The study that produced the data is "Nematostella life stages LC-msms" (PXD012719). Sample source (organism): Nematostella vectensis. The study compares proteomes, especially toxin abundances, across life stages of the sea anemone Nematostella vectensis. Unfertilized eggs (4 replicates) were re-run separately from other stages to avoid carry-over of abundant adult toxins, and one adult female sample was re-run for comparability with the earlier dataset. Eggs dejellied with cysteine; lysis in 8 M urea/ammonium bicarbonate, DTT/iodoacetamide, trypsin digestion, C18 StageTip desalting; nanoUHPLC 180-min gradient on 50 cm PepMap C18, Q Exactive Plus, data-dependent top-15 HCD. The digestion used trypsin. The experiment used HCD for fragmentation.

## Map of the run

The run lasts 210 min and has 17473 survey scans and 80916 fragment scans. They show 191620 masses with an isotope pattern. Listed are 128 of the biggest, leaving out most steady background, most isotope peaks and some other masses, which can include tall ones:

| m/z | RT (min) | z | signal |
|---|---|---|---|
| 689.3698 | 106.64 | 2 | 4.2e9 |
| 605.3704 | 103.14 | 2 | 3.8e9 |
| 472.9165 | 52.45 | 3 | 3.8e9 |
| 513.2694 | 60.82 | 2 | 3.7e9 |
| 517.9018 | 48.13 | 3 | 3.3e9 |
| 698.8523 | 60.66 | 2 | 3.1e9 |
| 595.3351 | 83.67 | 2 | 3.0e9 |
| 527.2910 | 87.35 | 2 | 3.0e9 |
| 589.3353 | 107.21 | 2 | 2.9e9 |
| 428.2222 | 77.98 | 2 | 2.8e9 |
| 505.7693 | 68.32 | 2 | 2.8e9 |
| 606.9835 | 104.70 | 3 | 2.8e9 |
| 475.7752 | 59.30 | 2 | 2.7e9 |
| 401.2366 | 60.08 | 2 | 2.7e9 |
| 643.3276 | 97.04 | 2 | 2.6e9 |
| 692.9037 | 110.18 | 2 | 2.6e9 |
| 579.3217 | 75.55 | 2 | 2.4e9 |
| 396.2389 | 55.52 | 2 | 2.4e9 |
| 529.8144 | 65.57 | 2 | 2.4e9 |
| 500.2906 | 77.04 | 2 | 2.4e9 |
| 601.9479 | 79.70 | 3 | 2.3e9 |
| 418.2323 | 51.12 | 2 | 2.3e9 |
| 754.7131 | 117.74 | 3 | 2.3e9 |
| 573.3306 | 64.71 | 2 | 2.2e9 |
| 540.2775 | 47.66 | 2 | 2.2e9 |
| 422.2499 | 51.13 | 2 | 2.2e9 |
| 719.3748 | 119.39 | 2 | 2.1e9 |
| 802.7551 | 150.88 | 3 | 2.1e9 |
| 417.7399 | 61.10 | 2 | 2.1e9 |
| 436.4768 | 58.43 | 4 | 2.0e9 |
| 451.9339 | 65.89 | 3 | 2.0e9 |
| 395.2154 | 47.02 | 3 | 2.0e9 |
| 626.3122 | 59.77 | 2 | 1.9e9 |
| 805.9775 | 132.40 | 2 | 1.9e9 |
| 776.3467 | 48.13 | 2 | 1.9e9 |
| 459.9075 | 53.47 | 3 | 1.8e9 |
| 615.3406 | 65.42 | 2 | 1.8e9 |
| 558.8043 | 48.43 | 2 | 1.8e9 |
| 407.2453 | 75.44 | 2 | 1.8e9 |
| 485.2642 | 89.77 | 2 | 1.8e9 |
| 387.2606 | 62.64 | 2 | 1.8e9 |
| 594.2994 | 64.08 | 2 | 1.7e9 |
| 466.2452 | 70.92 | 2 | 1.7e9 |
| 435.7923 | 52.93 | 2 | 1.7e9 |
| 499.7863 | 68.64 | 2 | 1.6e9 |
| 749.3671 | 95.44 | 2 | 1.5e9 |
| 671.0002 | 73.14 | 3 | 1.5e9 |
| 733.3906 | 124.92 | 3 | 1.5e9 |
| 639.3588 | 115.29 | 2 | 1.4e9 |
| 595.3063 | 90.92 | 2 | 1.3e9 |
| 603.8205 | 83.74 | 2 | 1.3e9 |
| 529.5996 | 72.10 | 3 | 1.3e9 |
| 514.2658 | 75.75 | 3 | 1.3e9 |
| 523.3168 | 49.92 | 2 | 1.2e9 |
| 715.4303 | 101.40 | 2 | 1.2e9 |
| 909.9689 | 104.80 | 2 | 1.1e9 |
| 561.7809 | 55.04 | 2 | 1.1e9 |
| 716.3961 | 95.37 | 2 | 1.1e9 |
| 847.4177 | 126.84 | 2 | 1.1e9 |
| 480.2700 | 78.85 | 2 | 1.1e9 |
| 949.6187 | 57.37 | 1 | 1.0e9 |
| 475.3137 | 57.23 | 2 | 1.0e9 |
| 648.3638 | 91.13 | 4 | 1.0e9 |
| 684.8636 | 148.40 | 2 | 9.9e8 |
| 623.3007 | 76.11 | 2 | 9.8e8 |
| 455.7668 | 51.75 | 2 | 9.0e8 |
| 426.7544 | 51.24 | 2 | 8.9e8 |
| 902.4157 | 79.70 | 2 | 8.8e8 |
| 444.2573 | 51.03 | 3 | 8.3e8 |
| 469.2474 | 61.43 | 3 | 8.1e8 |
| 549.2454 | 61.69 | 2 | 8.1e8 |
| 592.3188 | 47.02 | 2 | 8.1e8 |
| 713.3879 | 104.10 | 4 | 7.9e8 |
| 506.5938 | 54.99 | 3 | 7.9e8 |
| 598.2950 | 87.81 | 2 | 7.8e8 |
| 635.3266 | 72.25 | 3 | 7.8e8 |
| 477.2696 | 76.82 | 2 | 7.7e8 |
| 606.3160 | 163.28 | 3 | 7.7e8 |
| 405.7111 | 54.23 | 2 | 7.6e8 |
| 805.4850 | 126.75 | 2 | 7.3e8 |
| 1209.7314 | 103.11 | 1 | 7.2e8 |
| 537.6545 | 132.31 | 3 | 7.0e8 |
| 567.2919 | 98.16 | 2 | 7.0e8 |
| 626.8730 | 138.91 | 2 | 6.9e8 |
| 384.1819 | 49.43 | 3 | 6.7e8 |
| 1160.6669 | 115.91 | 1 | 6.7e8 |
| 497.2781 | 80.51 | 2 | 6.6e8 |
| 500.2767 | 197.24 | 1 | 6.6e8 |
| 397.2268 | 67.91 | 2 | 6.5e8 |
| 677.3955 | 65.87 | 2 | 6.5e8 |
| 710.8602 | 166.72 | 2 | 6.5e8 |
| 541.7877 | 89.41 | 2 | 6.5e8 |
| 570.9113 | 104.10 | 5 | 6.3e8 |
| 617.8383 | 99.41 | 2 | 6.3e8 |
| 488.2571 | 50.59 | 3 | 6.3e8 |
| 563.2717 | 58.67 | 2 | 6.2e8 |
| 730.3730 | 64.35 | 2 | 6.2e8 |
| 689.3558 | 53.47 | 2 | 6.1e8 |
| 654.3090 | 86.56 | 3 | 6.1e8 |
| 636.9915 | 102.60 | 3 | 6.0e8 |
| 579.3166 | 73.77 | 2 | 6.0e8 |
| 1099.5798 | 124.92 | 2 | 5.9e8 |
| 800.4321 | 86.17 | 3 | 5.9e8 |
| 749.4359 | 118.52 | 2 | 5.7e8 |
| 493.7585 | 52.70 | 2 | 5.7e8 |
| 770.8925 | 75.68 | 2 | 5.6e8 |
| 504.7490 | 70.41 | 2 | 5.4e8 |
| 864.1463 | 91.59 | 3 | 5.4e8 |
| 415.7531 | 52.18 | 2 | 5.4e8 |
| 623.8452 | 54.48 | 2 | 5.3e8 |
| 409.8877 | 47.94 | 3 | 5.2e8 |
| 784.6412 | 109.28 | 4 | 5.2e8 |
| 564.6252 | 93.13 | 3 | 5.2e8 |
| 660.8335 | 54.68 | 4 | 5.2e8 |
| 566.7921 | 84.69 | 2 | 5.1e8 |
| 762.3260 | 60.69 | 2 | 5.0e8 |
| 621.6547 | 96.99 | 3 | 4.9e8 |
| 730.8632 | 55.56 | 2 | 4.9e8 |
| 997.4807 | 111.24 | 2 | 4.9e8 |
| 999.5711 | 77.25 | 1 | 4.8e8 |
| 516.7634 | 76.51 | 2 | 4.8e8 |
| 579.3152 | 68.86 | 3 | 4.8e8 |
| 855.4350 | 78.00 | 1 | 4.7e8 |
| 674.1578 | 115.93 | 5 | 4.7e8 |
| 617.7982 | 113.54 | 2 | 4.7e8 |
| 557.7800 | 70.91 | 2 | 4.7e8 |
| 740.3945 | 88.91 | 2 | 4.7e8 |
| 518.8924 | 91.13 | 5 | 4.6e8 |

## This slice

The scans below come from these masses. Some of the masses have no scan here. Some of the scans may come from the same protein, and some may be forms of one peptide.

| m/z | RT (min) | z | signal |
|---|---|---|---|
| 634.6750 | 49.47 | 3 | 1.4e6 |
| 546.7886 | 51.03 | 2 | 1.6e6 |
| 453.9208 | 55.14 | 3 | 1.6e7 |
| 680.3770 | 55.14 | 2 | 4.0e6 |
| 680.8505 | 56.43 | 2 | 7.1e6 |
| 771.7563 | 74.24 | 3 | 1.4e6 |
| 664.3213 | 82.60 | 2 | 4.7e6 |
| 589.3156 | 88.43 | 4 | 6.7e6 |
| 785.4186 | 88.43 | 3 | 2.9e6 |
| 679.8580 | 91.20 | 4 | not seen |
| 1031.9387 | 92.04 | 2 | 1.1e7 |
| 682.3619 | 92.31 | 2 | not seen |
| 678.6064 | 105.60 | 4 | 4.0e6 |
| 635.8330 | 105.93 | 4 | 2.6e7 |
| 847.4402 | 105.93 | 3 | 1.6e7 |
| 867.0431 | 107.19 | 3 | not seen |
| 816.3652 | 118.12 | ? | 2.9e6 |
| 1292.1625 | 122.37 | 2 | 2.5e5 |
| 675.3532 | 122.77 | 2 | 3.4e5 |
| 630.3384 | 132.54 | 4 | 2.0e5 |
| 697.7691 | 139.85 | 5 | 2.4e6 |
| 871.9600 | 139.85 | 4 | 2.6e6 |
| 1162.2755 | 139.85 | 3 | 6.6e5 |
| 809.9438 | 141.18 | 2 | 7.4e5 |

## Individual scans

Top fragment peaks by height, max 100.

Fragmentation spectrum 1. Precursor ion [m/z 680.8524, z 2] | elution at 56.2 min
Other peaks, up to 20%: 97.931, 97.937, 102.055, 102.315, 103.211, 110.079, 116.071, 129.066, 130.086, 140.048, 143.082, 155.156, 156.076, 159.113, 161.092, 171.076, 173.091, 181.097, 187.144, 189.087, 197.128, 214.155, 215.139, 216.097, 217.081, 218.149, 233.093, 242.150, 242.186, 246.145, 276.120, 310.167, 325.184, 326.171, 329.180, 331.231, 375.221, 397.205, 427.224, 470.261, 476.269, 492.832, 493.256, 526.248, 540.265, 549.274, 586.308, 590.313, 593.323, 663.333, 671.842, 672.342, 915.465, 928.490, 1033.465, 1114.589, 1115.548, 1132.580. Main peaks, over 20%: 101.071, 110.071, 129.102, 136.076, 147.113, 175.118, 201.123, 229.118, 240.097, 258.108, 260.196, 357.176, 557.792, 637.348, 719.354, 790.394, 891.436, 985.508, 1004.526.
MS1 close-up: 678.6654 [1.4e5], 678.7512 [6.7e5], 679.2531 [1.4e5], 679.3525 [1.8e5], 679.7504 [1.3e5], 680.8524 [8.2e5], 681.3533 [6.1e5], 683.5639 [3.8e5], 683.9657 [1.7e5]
Sequence: VEQLTAENTDLK
Confidence: confident, 99%
Annotated peaks:
- 101.071: immonium Q
- 102.055: immonium E
- 129.102: y(1)-H2O
- 130.086: y(1)-NH3
- 147.113: y(1)
- 173.091: internal-TA
- 187.144: internal-LT-CO
- 189.087: internal-TD-CO
- 197.128: internal-LT-H2O
- 201.123: a(2)
- 214.155: internal-QL-CO
- 215.139: internal-LT
- 216.097: internal-NT
- 217.081: internal-TD
- 229.118: b(2)
- 240.097: internal-EQ-H2O
- 242.150: internal-QL
- 242.186: y(2)-H2O
- 258.108: internal-EQ
- 260.196: y(2)
- 329.180: a(3)
- 357.176: b(3)
- 375.221: y(3)
- 470.261: b(4)
- 476.269: y(4)
- 557.792: y(10)-H2O^2
- 590.313: y(5)
- 671.842: p-H2O^2
- 672.342: p-NH3^2
- 719.354: y(6)
- 790.394: y(7)
- 891.436: y(8)
- 1004.526: y(9)
- 1115.548: y(10)-NH3
- 1132.580: y(10)

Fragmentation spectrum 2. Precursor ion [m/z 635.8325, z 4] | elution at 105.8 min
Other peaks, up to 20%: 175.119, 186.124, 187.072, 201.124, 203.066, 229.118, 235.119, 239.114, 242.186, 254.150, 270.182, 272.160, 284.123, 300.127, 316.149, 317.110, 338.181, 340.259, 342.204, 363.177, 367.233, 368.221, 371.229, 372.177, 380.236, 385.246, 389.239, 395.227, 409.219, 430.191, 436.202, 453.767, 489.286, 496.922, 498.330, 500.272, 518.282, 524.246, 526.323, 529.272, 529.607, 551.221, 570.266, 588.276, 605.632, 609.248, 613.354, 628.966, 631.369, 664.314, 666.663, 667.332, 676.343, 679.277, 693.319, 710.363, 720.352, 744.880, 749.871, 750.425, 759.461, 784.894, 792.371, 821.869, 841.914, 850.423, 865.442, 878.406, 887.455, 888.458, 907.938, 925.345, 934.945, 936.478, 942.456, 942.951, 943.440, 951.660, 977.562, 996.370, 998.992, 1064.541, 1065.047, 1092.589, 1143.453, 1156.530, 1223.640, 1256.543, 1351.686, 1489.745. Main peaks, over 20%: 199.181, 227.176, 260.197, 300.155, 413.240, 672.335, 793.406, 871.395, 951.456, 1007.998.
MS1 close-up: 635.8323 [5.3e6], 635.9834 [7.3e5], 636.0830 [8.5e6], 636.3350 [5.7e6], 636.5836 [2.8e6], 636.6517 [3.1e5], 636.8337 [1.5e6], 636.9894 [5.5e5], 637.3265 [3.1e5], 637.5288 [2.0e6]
Sequence: ADLLIISDNPHQMDAFKLEEIK
Confidence: confident, 99%
Annotated peaks:
- 187.072: b(2)
- 199.181: internal-LL-CO
- 201.124: internal-IS
- 203.066: internal-SD
- 227.176: internal-LL
- 229.118: internal-DL
- 235.119: internal-PH
- 242.186: y(2)-H2O
- 260.197: y(2)
- 272.160: a(3)
- 300.155: b(3)
- 316.149: internal-ISD
- 317.110: internal-SDN
- 340.259: internal-LLI
- 342.204: internal-DLL
- 363.177: internal-PHQ
- 371.229: y(3)-H2O
- 372.177: internal-LEE
- 380.236: y(6)^2
- 385.246: a(4)
- 389.239: y(3)
- 395.227: b(4)-H2O
- 413.240: b(4)
- 430.191: internal-ISDN
- 453.767: y(7)^2
- 489.286: y(8)^2
- 496.922: y(12)^3
- 498.330: a(5)
- 500.272: y(4)-H2O
- 518.282: y(4)
- 526.323: b(5)
- 529.272: y(13)^3
- 605.632: y(15)^3
- 609.248: internal-PHQMD
- 613.354: y(5)-H2O
- 631.369: y(5)
- 672.335: y(17)^3
- 676.343: y(11)^2
- 744.880: y(12)^2
- 759.461: y(6)
- 784.894: y(13)-NH3^2
- 793.406: y(13)^2
- 841.914: y(14)-NH3^2
- 850.423: y(14)^2
- 907.938: y(15)^2
- 942.456: y(16)-H2O^2
- 942.951: y(16)-NH3^2
- 951.456: y(16)^2
- 977.562: y(8)
- 998.992: y(17)-H2O^2
- 1007.998: y(17)^2
- 1064.541: y(18)^2
- 1065.047: y(18)^2 M+1
- 1092.589: y(9)
- 1223.640: y(10)
- 1351.686: y(11)

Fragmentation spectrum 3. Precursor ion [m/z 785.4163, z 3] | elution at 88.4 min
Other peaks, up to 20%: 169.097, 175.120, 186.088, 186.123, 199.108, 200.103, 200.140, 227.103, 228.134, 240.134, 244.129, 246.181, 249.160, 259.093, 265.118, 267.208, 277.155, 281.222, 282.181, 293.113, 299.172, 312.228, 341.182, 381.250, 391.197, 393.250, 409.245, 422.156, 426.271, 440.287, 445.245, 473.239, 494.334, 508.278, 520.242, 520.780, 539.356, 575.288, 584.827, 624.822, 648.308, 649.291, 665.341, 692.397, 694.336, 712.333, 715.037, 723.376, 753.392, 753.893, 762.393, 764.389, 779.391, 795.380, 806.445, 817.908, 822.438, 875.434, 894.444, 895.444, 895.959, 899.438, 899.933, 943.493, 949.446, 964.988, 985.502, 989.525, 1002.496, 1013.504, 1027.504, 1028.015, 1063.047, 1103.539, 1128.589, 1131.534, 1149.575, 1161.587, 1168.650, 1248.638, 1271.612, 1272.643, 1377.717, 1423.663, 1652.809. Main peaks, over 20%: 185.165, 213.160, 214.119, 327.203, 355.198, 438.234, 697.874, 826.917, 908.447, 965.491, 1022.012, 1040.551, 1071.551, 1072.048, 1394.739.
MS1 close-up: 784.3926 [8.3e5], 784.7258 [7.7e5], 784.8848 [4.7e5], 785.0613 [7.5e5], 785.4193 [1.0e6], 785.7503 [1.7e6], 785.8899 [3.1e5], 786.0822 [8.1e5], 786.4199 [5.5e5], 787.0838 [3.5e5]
Sequence: VLVNLYEEPEKPHNALDFVK
Confidence: confident, 99%
Annotated peaks:
- 185.165: a(2)
- 186.088: internal-NA
- 186.123: internal-VN-CO
- 199.108: internal-EP-CO
- 200.140: internal-NL-CO
- 213.160: b(2)
- 214.119: internal-VN
- 227.103: internal-EP
- 228.134: internal-NL
- 246.181: y(2)
- 249.160: internal-LY-CO
- 259.093: internal-EE
- 265.118: internal-YE-CO
- 277.155: internal-LY
- 293.113: internal-YE
- 299.172: internal-NAL
- 312.228: b(3)
- 327.203: internal-LVN
- 355.198: internal-PEK
- 391.197: internal-NLY
- 393.250: y(3)
- 409.245: b(4)-NH3
- 422.156: internal-YEE
- 426.271: b(4)
- 440.287: internal-LVNL
- 508.278: y(4)
- 520.242: internal-NLYE
- 520.780: y(9)^2
- 539.356: b(5)
- 584.827: y(10)^2
- 648.308: internal-PHNALD
- 692.397: y(6)
- 697.874: y(12)^2
- 753.392: y(13)-H2O^2
- 753.893: y(13)-H2O^2 M+1
- 762.393: y(13)^2
- 806.445: y(7)
- 817.908: y(14)-H2O^2
- 826.917: y(14)^2
- 899.438: y(15)-H2O^2
- 899.933: y(15)-NH3^2
- 908.447: y(15)^2
- 943.493: y(8)
- 964.988: y(16)^2
- 965.491: y(16)^2 M+1
- 1013.504: y(17)-NH3^2
- 1022.012: y(17)^2
- 1040.551: y(9)
- 1071.551: y(18)^2
- 1072.048: y(18)^2 M+1
- 1168.650: y(10)
- 1377.717: y(12)-NH3
- 1394.739: y(12)

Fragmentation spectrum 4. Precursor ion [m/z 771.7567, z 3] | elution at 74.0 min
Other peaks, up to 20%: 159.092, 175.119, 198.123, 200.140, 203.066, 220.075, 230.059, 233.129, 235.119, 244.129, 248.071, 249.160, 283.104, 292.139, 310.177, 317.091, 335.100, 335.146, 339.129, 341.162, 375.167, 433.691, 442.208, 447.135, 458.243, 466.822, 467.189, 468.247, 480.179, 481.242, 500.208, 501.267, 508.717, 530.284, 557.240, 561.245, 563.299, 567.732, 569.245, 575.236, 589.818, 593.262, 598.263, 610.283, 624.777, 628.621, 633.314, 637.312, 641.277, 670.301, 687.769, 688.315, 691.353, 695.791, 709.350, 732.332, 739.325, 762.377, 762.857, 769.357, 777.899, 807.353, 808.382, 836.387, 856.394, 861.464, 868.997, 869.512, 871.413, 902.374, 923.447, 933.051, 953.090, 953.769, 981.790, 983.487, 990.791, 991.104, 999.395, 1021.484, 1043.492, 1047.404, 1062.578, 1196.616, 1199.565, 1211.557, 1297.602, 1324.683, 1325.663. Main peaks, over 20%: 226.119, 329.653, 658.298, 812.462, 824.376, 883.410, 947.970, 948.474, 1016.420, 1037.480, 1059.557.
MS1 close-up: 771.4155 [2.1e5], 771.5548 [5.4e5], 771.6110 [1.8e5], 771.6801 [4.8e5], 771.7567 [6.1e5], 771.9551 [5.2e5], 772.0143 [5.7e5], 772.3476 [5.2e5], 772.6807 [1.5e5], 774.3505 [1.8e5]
Sequence: SDEDKIPLSSTRPLSPLAQTR at M+2
Confidence: possible, 45%
Annotated peaks:
- 175.119: y(1)
- 203.066: b(2)
- 447.135: b(4)
- 575.236: b(5)
- 670.301: b(6)-H2O
- 688.315: b(6)
- 812.462: y(15)^2
- 868.997: y(16)^2
- 933.051: y(17)^2

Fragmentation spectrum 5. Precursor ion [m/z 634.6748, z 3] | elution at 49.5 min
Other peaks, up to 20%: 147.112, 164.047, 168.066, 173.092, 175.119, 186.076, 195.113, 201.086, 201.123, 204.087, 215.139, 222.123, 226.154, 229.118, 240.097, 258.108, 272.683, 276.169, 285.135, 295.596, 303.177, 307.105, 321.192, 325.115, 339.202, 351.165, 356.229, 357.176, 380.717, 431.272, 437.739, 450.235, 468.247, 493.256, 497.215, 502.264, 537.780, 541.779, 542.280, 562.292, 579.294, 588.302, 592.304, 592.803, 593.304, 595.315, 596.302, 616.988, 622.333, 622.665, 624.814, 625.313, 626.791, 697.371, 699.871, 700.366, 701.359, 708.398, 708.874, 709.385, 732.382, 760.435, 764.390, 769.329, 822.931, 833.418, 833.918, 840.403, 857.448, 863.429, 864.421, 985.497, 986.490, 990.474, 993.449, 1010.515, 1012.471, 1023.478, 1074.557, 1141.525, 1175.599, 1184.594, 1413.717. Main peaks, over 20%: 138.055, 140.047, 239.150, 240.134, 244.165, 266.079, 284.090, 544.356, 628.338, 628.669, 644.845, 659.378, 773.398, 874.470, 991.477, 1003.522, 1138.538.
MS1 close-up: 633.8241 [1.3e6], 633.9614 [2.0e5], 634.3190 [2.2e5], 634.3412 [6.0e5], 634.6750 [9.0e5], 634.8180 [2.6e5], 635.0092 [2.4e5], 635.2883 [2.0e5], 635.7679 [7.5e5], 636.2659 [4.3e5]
Sequence: QKVEQLTAENTDLKQR at M+1
Confidence: confident, 99%
Annotated peaks:
- 173.092: internal-TA
- 175.119: y(1)
- 201.086: internal-AE
- 201.123: internal-VE-CO
- 215.139: internal-LT
- 229.118: internal-VE
- 239.150: b(2)-H2O
- 240.097: internal-EQ-H2O
- 240.134: b(2)-NH3
- 258.108: internal-EQ
- 272.683: y(4)^2
- 303.177: y(2)
- 321.192: y(5)-H2O^2
- 339.202: b(3)-NH3
- 356.229: b(3)
- 357.176: internal-VEQ
- 380.717: y(6)^2
- 431.272: y(3)
- 437.739: y(7)^2
- 468.247: b(4)-NH3
- 493.256: y(8)-H2O^2
- 502.264: y(8)^2
- 537.780: y(9)^2
- 544.356: y(4)
- 562.292: b(10)-H2O^2
- 579.294: y(10)-H2O^2
- 588.302: y(10)^2
- 595.315: b(5)-H2O
- 596.302: b(5)-NH3
- 628.338: p-H2O^3
- 628.669: p-NH3^3
- 644.845: y(11)^2
- 659.378: y(5)
- 699.871: y(12)-H2O^2
- 700.366: y(12)-NH3^2
- 708.398: b(6)-H2O
- 708.874: y(12)^2
- 709.385: b(6)-NH3
- 760.435: y(6)
- 764.390: y(13)-H2O^2
- 773.398: y(13)^2
- 822.931: y(14)^2
- 857.448: y(7)-NH3
- 874.470: y(7)
- 985.497: y(8)-H2O
- 986.490: y(8)-NH3
- 1003.522: y(8)
- 1010.515: b(9)-NH3
- 1074.557: y(9)
- 1175.599: y(10)

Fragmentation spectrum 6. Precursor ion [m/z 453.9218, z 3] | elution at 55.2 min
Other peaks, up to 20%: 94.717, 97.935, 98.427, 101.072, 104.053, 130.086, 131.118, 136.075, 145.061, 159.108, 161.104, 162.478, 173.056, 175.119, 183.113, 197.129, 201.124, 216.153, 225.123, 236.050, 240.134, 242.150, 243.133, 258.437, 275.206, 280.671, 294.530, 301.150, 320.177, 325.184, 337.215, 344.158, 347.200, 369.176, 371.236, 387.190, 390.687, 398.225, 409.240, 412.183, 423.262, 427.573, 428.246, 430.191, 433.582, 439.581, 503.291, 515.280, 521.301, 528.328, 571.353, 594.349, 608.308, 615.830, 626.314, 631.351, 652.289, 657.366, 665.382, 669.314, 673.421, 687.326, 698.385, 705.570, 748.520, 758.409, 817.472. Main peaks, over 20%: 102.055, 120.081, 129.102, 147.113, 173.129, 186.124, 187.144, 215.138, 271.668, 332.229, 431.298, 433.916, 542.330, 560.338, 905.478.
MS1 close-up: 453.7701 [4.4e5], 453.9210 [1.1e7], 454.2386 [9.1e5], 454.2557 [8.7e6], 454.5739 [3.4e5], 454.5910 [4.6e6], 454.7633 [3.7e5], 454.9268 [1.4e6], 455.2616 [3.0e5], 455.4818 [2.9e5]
Sequence: (+43.01)-EKELGSLEVGKK
Confidence: probable, 85%
Annotated peaks:
- 102.055: immonium E
- 129.102: y(1)-H2O
- 130.086: y(1)-NH3
- 145.061: a(1)
- 147.113: y(1)
- 173.056: b(1)
- 216.153: y(4)^2
- 271.668: y(5)-H2O^2
- 275.206: y(2)
- 280.671: y(5)^2
- 301.150: b(2)
- 332.229: y(3)
- 337.215: y(6)^2
- 409.240: y(8)^2
- 412.183: b(3)-H2O
- 428.246: internal-KELG
- 430.191: b(3)
- 431.298: y(4)
- 521.301: y(10)-H2O^2
- 542.330: y(5)-H2O
- 560.338: y(5)
- 594.349: y(11)^2
- 669.314: b(6)-H2O
- 673.421: y(6)
- 687.326: b(6)
- 817.472: y(8)

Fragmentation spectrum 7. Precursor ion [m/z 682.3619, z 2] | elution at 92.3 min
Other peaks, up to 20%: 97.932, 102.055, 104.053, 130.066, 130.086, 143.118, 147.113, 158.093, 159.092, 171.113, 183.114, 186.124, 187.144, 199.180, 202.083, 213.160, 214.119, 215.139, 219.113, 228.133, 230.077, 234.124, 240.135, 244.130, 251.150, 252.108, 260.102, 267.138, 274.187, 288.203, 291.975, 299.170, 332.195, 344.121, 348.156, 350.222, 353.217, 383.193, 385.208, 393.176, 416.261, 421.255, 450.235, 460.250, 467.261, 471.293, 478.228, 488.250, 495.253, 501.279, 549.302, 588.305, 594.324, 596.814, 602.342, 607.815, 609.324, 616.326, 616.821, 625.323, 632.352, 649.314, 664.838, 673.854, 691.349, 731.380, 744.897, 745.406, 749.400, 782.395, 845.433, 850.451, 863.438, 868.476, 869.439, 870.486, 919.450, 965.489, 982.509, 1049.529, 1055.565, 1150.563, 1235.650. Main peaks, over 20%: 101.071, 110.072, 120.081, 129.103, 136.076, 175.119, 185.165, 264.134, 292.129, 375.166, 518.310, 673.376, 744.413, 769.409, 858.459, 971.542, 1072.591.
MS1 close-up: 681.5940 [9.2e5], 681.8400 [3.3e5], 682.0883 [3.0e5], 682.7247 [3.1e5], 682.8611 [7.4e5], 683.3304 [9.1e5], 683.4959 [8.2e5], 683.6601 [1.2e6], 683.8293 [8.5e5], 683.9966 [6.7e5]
Sequence: (+57.02)-AYTINAAWQLR
Confidence: likely, 80%
Annotated peaks:
- 101.071: a(1)
- 136.076: immonium Y
- 158.093: y(1)-NH3
- 159.092: immonium W
- 175.119: y(1)
- 187.144: internal-TI-CO
- 215.139: internal-TI
- 228.133: internal-IN
- 264.134: a(2)
- 288.203: y(2)
- 292.129: b(2)
- 299.170: internal-INA
- 375.166: b(3)-H2O
- 393.176: b(3)
- 416.261: y(3)
- 488.250: b(4)-H2O
- 602.342: y(4)
- 609.324: y(10)-H2O^2
- 673.376: y(5)
- 673.854: p-NH3^2
- 691.349: b(6)
- 744.413: y(6)
- 858.459: y(7)
- 971.542: y(8)
- 1055.565: y(9)-NH3
- 1072.591: y(9)
- 1235.650: y(10)

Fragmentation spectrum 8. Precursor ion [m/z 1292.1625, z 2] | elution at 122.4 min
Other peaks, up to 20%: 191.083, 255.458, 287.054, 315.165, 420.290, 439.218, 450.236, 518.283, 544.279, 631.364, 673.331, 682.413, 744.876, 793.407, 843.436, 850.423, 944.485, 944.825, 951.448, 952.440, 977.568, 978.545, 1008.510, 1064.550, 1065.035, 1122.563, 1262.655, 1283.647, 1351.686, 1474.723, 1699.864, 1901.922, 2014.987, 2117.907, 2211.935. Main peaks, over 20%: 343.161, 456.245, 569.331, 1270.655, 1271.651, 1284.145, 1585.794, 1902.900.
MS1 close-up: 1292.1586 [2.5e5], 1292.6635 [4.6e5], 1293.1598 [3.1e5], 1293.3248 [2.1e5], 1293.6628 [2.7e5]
Against scan 2, the neutral mass is about 43.01 Da heavier. Recurring here: scan 2's y(5), y(8), y(11), y(12)^2, y(13)^2, y(14)^2, y(16)^2 and y(18)^2. Moved by the same mass: that scan's b(3) to 343.161, b(4) to 456.245, b(5) to 569.331.
Sequence: (+43.01)-ADLLIISDNPHQMDAFKLEEIK
Confidence: probable, 85%
Annotated peaks:
- 315.165: a(3)
- 343.161: b(3)
- 456.245: b(4)
- 518.283: y(4)
- 569.331: b(5)
- 631.364: y(5)
- 682.413: b(6)
- 744.876: y(12)^2
- 793.407: y(13)^2
- 850.423: y(14)^2
- 951.448: y(16)^2
- 977.568: y(8)
- 1064.550: y(18)^2
- 1283.647: p-NH3^2
- 1284.145: p-NH3^2 M+1
- 1351.686: y(11)
- 1474.723: b(13)-NH3
- 1585.794: y(13)
- 1699.864: y(14)
- 1901.922: y(16)
- 2014.987: y(17)

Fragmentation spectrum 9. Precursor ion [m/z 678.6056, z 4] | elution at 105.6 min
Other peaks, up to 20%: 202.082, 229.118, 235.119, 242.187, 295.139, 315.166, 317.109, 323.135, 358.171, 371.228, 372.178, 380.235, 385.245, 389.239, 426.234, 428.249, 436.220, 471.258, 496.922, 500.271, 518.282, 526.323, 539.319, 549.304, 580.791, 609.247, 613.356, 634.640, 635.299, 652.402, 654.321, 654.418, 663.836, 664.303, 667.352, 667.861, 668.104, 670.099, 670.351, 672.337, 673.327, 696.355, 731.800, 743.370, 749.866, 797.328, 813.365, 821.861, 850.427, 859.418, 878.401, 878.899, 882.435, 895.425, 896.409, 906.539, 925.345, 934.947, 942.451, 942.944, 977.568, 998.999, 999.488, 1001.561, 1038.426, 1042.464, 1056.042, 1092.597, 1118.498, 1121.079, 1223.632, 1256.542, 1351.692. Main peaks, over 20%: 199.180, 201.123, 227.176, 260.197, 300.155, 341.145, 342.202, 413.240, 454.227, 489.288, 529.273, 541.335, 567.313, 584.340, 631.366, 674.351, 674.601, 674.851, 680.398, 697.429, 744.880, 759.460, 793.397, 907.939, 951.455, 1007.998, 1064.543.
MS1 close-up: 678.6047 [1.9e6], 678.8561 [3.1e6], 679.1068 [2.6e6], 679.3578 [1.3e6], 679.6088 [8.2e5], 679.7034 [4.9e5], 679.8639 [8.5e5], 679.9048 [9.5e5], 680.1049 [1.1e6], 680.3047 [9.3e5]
Sequence: (+43.01)-KADLLIISDNPHQMDAFKLEEIK
Confidence: possible, 50%
Could also be: K(+43.01)ADLLIISDNPHQMDAFKLEEIK (possible, 40%)
Annotated peaks (top candidate):
- 199.180: internal-LL-CO
- 201.123: internal-IS
- 227.176: internal-LL
- 229.118: internal-DL
- 235.119: internal-PH
- 242.187: y(2)-H2O
- 260.197: y(2)
- 300.155: internal-ADL
- 317.109: internal-SDN
- 341.145: b(3)-NH3
- 342.202: internal-DLL
- 358.171: b(3)
- 371.228: y(3)-H2O
- 372.178: internal-LEE
- 380.235: y(6)^2
- 389.239: y(3)
- 413.240: internal-ADLL
- 454.227: b(4)-NH3
- 471.258: b(4)
- 489.288: y(8)^2
- 500.271: y(4)-H2O
- 518.282: y(4)
- 529.273: y(13)^3
- 567.313: b(5)-NH3
- 584.340: b(5)
- 609.247: internal-PHQMD
- 613.356: y(5)-H2O
- 631.366: y(5)
- 634.640: y(16)^3
- 667.352: y(11)-H2O^2
- 672.337: y(17)^3
- 674.351: p-NH3^4
- 674.601: p-NH3^4 M+1
- 674.851: p-NH3^4 M+2
- 680.398: b(6)-NH3
- 697.429: b(6)
- 759.460: y(6)
- 793.397: y(13)^2
- 850.427: y(14)^2
- 859.418: b(15)-NH3^2
- 906.539: y(7)
- 907.939: y(15)^2
- 942.451: y(16)-H2O^2
- 942.944: y(16)-NH3^2
- 951.455: y(16)^2
- 977.568: y(8)
- 998.999: y(17)-H2O^2
- 999.488: y(17)-NH3^2
- 1007.998: y(17)^2
- 1064.543: y(18)^2
- 1092.597: y(9)
- 1121.079: y(19)^2
- 1223.632: y(10)
- 1351.692: y(11)

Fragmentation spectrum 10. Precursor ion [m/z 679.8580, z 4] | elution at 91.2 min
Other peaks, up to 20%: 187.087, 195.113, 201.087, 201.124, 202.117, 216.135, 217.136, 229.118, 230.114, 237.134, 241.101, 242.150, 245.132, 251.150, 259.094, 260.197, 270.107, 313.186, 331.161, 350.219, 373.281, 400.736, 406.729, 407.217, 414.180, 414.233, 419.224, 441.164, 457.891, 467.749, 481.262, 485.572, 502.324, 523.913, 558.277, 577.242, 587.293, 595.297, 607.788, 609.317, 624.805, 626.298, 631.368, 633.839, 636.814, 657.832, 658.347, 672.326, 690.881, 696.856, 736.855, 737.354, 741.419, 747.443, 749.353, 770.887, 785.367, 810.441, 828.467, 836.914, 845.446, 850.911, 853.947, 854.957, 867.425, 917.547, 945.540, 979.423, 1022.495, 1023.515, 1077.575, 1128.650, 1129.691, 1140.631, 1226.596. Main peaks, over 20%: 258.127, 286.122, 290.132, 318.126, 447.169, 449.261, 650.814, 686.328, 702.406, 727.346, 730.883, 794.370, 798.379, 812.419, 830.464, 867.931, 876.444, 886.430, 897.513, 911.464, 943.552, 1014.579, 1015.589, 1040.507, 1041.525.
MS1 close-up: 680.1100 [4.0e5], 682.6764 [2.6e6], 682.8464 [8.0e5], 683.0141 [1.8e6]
Sequence: IMVHQPHGGASGQATDIAIQAEEILK at M+2
Confidence: confident, 99%
Annotated peaks:
- 217.136: a(2)
- 245.132: b(2)
- 260.197: y(2)
- 313.186: internal-AIQ
- 373.281: y(3)
- 406.729: y(7)-H2O^2
- 407.217: y(7)-NH3^2
- 457.891: b(14)^3
- 481.262: b(4)
- 502.324: y(4)
- 558.277: b(11)^2
- 609.317: b(5)
- 631.368: y(5)
- 650.814: b(13)^2
- 686.328: b(14)^2
- 702.406: y(6)
- 736.855: b(15)^2
- 737.354: b(15)^2 M+1
- 785.367: b(16)-H2O^2
- 794.370: b(16)^2
- 830.464: y(7)
- 850.911: b(17)^2
- 886.430: b(18)^2
- 943.552: y(8)
- 1014.579: y(9)
- 1015.589: y(9) M+1

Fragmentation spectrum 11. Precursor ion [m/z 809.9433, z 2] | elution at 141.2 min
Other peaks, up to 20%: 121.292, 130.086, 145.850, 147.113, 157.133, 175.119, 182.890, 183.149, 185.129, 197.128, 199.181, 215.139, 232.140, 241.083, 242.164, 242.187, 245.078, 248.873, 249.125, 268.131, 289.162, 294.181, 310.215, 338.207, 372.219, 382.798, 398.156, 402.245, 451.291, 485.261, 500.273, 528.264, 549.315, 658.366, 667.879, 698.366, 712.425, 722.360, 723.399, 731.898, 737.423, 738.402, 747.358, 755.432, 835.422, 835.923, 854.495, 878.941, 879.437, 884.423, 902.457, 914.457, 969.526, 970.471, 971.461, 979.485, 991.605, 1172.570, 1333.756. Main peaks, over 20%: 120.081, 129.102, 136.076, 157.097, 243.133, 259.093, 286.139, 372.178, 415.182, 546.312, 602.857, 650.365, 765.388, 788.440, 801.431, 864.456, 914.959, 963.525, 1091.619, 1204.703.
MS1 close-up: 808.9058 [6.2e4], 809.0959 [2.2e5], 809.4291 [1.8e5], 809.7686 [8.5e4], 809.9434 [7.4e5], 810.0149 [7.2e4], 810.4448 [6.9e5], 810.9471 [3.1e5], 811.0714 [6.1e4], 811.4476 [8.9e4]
Sequence: (+43.01)-LEEIKVVDTFLGGR
Confidence: probable, 90%
Annotated peaks:
- 120.081: immonium F
- 129.102: a(1)
- 157.097: b(1)
- 175.119: y(1)
- 215.139: internal-EI-CO
- 232.140: y(2)
- 241.083: internal-EE-H2O
- 242.187: internal-IK
- 243.133: internal-EI
- 249.125: internal-TF
- 259.093: internal-EE
- 268.131: b(2)-H2O
- 286.139: b(2)
- 289.162: y(3)
- 372.178: internal-EEI
- 402.245: y(4)
- 415.182: b(3)
- 485.261: b(8)^2
- 500.273: a(4)
- 528.264: b(4)
- 546.312: y(10)^2
- 549.315: y(5)
- 602.857: y(11)^2
- 650.365: y(6)
- 658.366: y(12)-H2O^2
- 731.898: y(13)^2
- 737.423: b(6)-H2O
- 738.402: b(6)-NH3
- 755.432: b(6)
- 765.388: y(7)
- 801.431: p-NH3^2
- 854.495: b(7)
- 864.456: y(8)
- 963.525: y(9)
- 969.526: b(8)
- 1091.619: y(10)
- 1204.703: y(11)
- 1333.756: y(12)

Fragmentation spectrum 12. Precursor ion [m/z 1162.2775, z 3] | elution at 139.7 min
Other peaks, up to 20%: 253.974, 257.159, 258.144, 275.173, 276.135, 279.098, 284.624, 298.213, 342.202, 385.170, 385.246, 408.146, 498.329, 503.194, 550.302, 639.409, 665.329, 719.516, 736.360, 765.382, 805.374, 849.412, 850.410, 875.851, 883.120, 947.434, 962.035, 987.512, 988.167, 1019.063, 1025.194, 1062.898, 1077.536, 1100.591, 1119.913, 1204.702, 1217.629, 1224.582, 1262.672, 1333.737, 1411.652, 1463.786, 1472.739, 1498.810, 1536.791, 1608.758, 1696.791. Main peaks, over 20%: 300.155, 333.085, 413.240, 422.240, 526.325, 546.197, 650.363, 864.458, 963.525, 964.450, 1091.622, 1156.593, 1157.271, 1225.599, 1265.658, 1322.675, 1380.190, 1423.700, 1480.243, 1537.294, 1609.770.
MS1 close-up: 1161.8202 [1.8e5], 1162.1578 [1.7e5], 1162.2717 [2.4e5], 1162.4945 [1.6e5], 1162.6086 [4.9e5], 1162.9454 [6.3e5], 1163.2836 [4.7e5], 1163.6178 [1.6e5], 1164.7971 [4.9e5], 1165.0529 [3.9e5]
Relative to scan 2, this peptide measures about 944.51 Da heavier. The peaks in common include scan 2's b(3), b(4) and b(5). Moved by the same mass, divided by the ion's charge: that scan's y(2) to 1204.702 (y(11) here), y(3) to 1333.737 (y(12) here), y(13)^2 to 1265.658 (y(22)^2 here), y(14)^2 to 1322.675 (y(23)^2 here), y(15)^2 to 1380.190 (y(24)^2 here).
Sequence: ADLLIISDNPHQMDAFKLEEIKVVDTFLGGR
Confidence: confident, 99%
Annotated peaks:
- 300.155: b(3)
- 342.202: internal-DLL
- 385.246: a(4)
- 413.240: b(4)
- 498.329: a(5)
- 526.325: b(5)
- 639.409: b(6)
- 650.363: y(6)
- 765.382: y(7)
- 864.458: y(8)
- 963.525: y(9)
- 1019.063: y(18)^2
- 1091.622: y(10)
- 1156.593: p-NH3^3
- 1204.702: y(11)
- 1265.658: y(22)^2
- 1322.675: y(23)^2
- 1333.737: y(12)
- 1380.190: y(24)^2
- 1423.700: y(25)^2
- 1480.243: y(26)^2
- 1536.791: y(27)^2
- 1537.294: y(27)^2 M+1

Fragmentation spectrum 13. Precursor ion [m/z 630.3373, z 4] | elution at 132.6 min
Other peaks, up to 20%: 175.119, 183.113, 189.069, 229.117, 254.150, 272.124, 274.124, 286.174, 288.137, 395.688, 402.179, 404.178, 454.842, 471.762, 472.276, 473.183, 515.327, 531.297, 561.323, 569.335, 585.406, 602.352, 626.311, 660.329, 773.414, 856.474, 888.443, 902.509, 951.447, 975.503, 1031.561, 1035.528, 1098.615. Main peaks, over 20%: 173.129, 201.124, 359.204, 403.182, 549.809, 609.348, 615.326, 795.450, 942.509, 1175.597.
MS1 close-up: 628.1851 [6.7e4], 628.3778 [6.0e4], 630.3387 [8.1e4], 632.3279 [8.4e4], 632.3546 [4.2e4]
Sequence: VTAIKDLDFGDIMGVFSVHLSPR at M+1
Confidence: probable, 90%
Annotated peaks:
- 173.129: a(2)
- 175.119: y(1)
- 183.113: b(2)-H2O
- 189.069: internal-MG
- 201.124: b(2)
- 229.117: internal-DL
- 254.150: b(3)-H2O
- 286.174: internal-TAI
- 288.137: internal-MGV
- 359.204: y(3)
- 471.762: y(8)^2
- 549.809: y(10)^2
- 609.348: y(5)
- 615.326: y(11)^2
- 795.450: y(7)
- 856.474: b(8)
- 942.509: y(8)
- 1098.615: y(10)
- 1175.597: b(11)

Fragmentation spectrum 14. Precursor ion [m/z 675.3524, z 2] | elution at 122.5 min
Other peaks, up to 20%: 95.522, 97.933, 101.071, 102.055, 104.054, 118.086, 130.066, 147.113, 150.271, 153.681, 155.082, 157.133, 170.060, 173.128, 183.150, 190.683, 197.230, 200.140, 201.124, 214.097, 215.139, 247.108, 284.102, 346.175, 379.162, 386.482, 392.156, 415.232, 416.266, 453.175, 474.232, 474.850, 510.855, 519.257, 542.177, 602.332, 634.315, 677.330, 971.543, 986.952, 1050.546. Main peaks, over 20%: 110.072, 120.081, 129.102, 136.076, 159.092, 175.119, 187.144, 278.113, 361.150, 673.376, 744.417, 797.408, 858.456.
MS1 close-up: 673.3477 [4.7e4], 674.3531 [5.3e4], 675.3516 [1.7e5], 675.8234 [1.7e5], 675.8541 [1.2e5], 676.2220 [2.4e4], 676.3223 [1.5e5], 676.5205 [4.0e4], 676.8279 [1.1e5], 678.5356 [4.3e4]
Sequence: (+43.01)-AYTINAAWQLR
Confidence: probable, 85%
Annotated peaks:
- 101.071: immonium Q
- 136.076: immonium Y
- 159.092: immonium W
- 175.119: y(1)
- 187.144: internal-TI-CO
- 215.139: internal-TI
- 278.113: b(2)
- 361.150: b(3)-H2O
- 379.162: b(3)
- 416.266: y(3)
- 474.232: b(4)-H2O
- 602.332: y(4)
- 673.376: y(5)
- 677.330: b(6)
- 744.417: y(6)
- 858.456: y(7)
- 971.543: y(8)

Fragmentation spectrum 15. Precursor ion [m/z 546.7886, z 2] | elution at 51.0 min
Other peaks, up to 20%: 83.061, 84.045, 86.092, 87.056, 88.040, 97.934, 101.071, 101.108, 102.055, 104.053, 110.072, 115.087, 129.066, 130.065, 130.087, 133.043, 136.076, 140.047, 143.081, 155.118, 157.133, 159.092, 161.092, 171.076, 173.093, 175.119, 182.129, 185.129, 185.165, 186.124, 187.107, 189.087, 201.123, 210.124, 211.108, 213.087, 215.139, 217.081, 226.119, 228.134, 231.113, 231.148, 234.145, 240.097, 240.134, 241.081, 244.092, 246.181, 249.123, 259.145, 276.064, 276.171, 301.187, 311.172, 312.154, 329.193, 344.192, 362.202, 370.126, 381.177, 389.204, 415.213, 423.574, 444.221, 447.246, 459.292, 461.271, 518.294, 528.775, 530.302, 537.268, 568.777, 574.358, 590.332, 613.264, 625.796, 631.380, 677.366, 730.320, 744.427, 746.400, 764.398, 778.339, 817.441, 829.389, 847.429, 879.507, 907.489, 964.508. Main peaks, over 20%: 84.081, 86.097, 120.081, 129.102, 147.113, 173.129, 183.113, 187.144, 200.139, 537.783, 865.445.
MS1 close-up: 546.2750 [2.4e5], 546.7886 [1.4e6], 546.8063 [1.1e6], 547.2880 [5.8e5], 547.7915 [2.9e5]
Sequence: QVTSSMGGVVK
Confidence: confident, 99%
Annotated peaks:
- 84.045: immonium Q-NH3
- 84.081: immonium K-NH3
- 101.071: a(1)
- 101.108: immonium K
- 104.053: immonium M
- 129.102: y(1)-H2O
- 130.087: y(1)-NH3
- 147.113: y(1)
- 200.139: a(2)
- 210.124: b(2)-H2O
- 211.108: b(2)-NH3
- 228.134: b(2)
- 246.181: y(2)
- 301.187: a(3)
- 311.172: b(3)-H2O
- 312.154: b(3)-NH3
- 459.292: y(5)
- 537.783: p-H2O^2
- 590.332: y(6)
- 677.366: y(7)
- 730.320: b(8)-H2O
- 764.398: y(8)
- 829.389: b(9)-H2O
- 847.429: y(9)-H2O
- 865.445: y(9)
- 964.508: y(10)

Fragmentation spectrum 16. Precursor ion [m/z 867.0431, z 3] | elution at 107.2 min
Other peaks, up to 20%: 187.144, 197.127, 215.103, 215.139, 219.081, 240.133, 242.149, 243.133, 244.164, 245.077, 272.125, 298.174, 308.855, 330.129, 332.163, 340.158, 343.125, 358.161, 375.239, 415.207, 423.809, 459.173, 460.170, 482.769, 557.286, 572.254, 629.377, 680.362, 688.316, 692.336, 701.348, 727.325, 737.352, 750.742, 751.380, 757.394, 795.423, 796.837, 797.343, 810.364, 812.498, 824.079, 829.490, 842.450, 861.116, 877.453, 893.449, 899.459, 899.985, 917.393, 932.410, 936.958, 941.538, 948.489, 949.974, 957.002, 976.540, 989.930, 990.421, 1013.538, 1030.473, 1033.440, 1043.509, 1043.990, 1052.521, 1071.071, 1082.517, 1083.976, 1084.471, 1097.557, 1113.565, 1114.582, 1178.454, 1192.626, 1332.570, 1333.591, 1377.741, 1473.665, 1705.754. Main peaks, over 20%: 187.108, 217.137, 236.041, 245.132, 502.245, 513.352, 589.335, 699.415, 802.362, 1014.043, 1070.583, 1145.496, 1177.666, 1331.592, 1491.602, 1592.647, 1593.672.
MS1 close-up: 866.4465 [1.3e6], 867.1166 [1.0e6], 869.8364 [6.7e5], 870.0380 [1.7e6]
Sequence: LMSTTSDGTITC(+57.02)WDLDNWSHMK
Confidence: confident, 99%
Annotated peaks:
- 217.137: a(2)
- 245.132: b(2)
- 332.163: b(3)
- 415.207: y(3)
- 502.245: y(4)
- 688.316: y(5)
- 796.837: y(12)^2
- 797.343: y(12)^2 M+1
- 802.362: y(6)
- 917.393: y(7)
- 932.410: y(15)^2
- 989.930: y(16)^2
- 1030.473: y(8)
- 1033.440: y(17)^2
- 1083.976: y(18)^2
- 1145.496: y(9)
- 1331.592: y(10)
- 1491.602: y(11)
- 1592.647: y(12)
- 1705.754: y(13)

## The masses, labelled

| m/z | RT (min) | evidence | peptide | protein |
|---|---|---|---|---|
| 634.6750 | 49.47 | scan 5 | QKVEQLTAENTDLKQR at M+1 | c-Myc-binding protein (A7S2N6) |
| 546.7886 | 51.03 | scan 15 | QVTSSMGGVVK | Charged multivesicular body protein 1b (A7S5F7) |
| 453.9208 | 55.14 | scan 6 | (+43.01)-EKELGSLEVGKK | Amidohydrolase 3 domain-containing protein (A7RVE1) |
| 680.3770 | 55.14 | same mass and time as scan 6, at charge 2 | (+43.01)-EKELGSLEVGKK | Amidohydrolase 3 domain-containing protein (A7RVE1) |
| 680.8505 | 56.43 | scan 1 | VEQLTAENTDLK | c-Myc-binding protein (A7S2N6) |
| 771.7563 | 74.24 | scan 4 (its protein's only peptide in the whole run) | SDEDKIPLSSTRPLSPLAQTR at M+2 (only a guess) | Kinetochore-associated protein 1 (A7RZQ2), if the peptide is right (rests on one peptide) |
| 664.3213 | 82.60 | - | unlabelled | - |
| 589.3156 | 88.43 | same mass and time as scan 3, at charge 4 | VLVNLYEEPEKPHNALDFVK | c-Myc-binding protein (A7S2N6) |
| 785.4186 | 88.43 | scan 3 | VLVNLYEEPEKPHNALDFVK | c-Myc-binding protein (A7S2N6) |
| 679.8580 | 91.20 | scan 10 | IMVHQPHGGASGQATDIAIQAEEILK at M+2 | ATP-dependent Clp protease proteolytic subunit (A7SRG8) |
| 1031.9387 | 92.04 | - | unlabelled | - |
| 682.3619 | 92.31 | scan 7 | (+57.02)-AYTINAAWQLR (uncertain) | Amidohydrolase 3 domain-containing protein (A7RVE1), if the peptide is right |
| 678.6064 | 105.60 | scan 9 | (+43.01)-KADLLIISDNPHQMDAFKLEEIK (site uncertain) | Amidohydrolase 3 domain-containing protein (A7RVE1) |
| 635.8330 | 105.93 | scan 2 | ADLLIISDNPHQMDAFKLEEIK | Amidohydrolase 3 domain-containing protein (A7RVE1) |
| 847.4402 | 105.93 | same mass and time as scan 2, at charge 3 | ADLLIISDNPHQMDAFKLEEIK | Amidohydrolase 3 domain-containing protein (A7RVE1) |
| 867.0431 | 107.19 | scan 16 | LMSTTSDGTITC(+57.02)WDLDNWSHMK | Uncharacterized protein (A7RIL3) |
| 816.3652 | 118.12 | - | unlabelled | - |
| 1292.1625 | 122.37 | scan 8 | (+43.01)-ADLLIISDNPHQMDAFKLEEIK | Amidohydrolase 3 domain-containing protein (A7RVE1) |
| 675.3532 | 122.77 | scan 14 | (+43.01)-AYTINAAWQLR | Amidohydrolase 3 domain-containing protein (A7RVE1) |
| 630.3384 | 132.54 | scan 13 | VTAIKDLDFGDIMGVFSVHLSPR at M+1 | Uncharacterized protein (A7RIL3) |
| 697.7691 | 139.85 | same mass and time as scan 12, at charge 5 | ADLLIISDNPHQMDAFKLEEIKVVDTFLGGR | Amidohydrolase 3 domain-containing protein (A7RVE1) |
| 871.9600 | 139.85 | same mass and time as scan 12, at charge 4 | ADLLIISDNPHQMDAFKLEEIKVVDTFLGGR | Amidohydrolase 3 domain-containing protein (A7RVE1) |
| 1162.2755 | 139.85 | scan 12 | ADLLIISDNPHQMDAFKLEEIKVVDTFLGGR | Amidohydrolase 3 domain-containing protein (A7RVE1) |
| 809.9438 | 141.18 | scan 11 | (+43.01)-LEEIKVVDTFLGGR | Amidohydrolase 3 domain-containing protein (A7RVE1) |

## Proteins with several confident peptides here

- Scans 1, 3 and 5: 3 peptides of c-Myc-binding protein (NEMVEDRAFT_v1g236875, A7S2N6). These scans cover residues 31-50 and 75-90 of its 104 residues.
- Scans 2, 6, 8, 9, 11, 12 and 14: 6 peptides of Amidohydrolase 3 domain-containing protein (NEMVEDRAFT_v1g202708, A7RVE1). These scans cover residues 497-507 and 509-551 of its 572 residues. Scan 7 may belong here too.
- Scans 13 and 16: 2 peptides of Uncharacterized protein (NEMVEDRAFT_v1g238560, A7RIL3). These scans cover residues 19-41 and 91-112 of its 339 residues.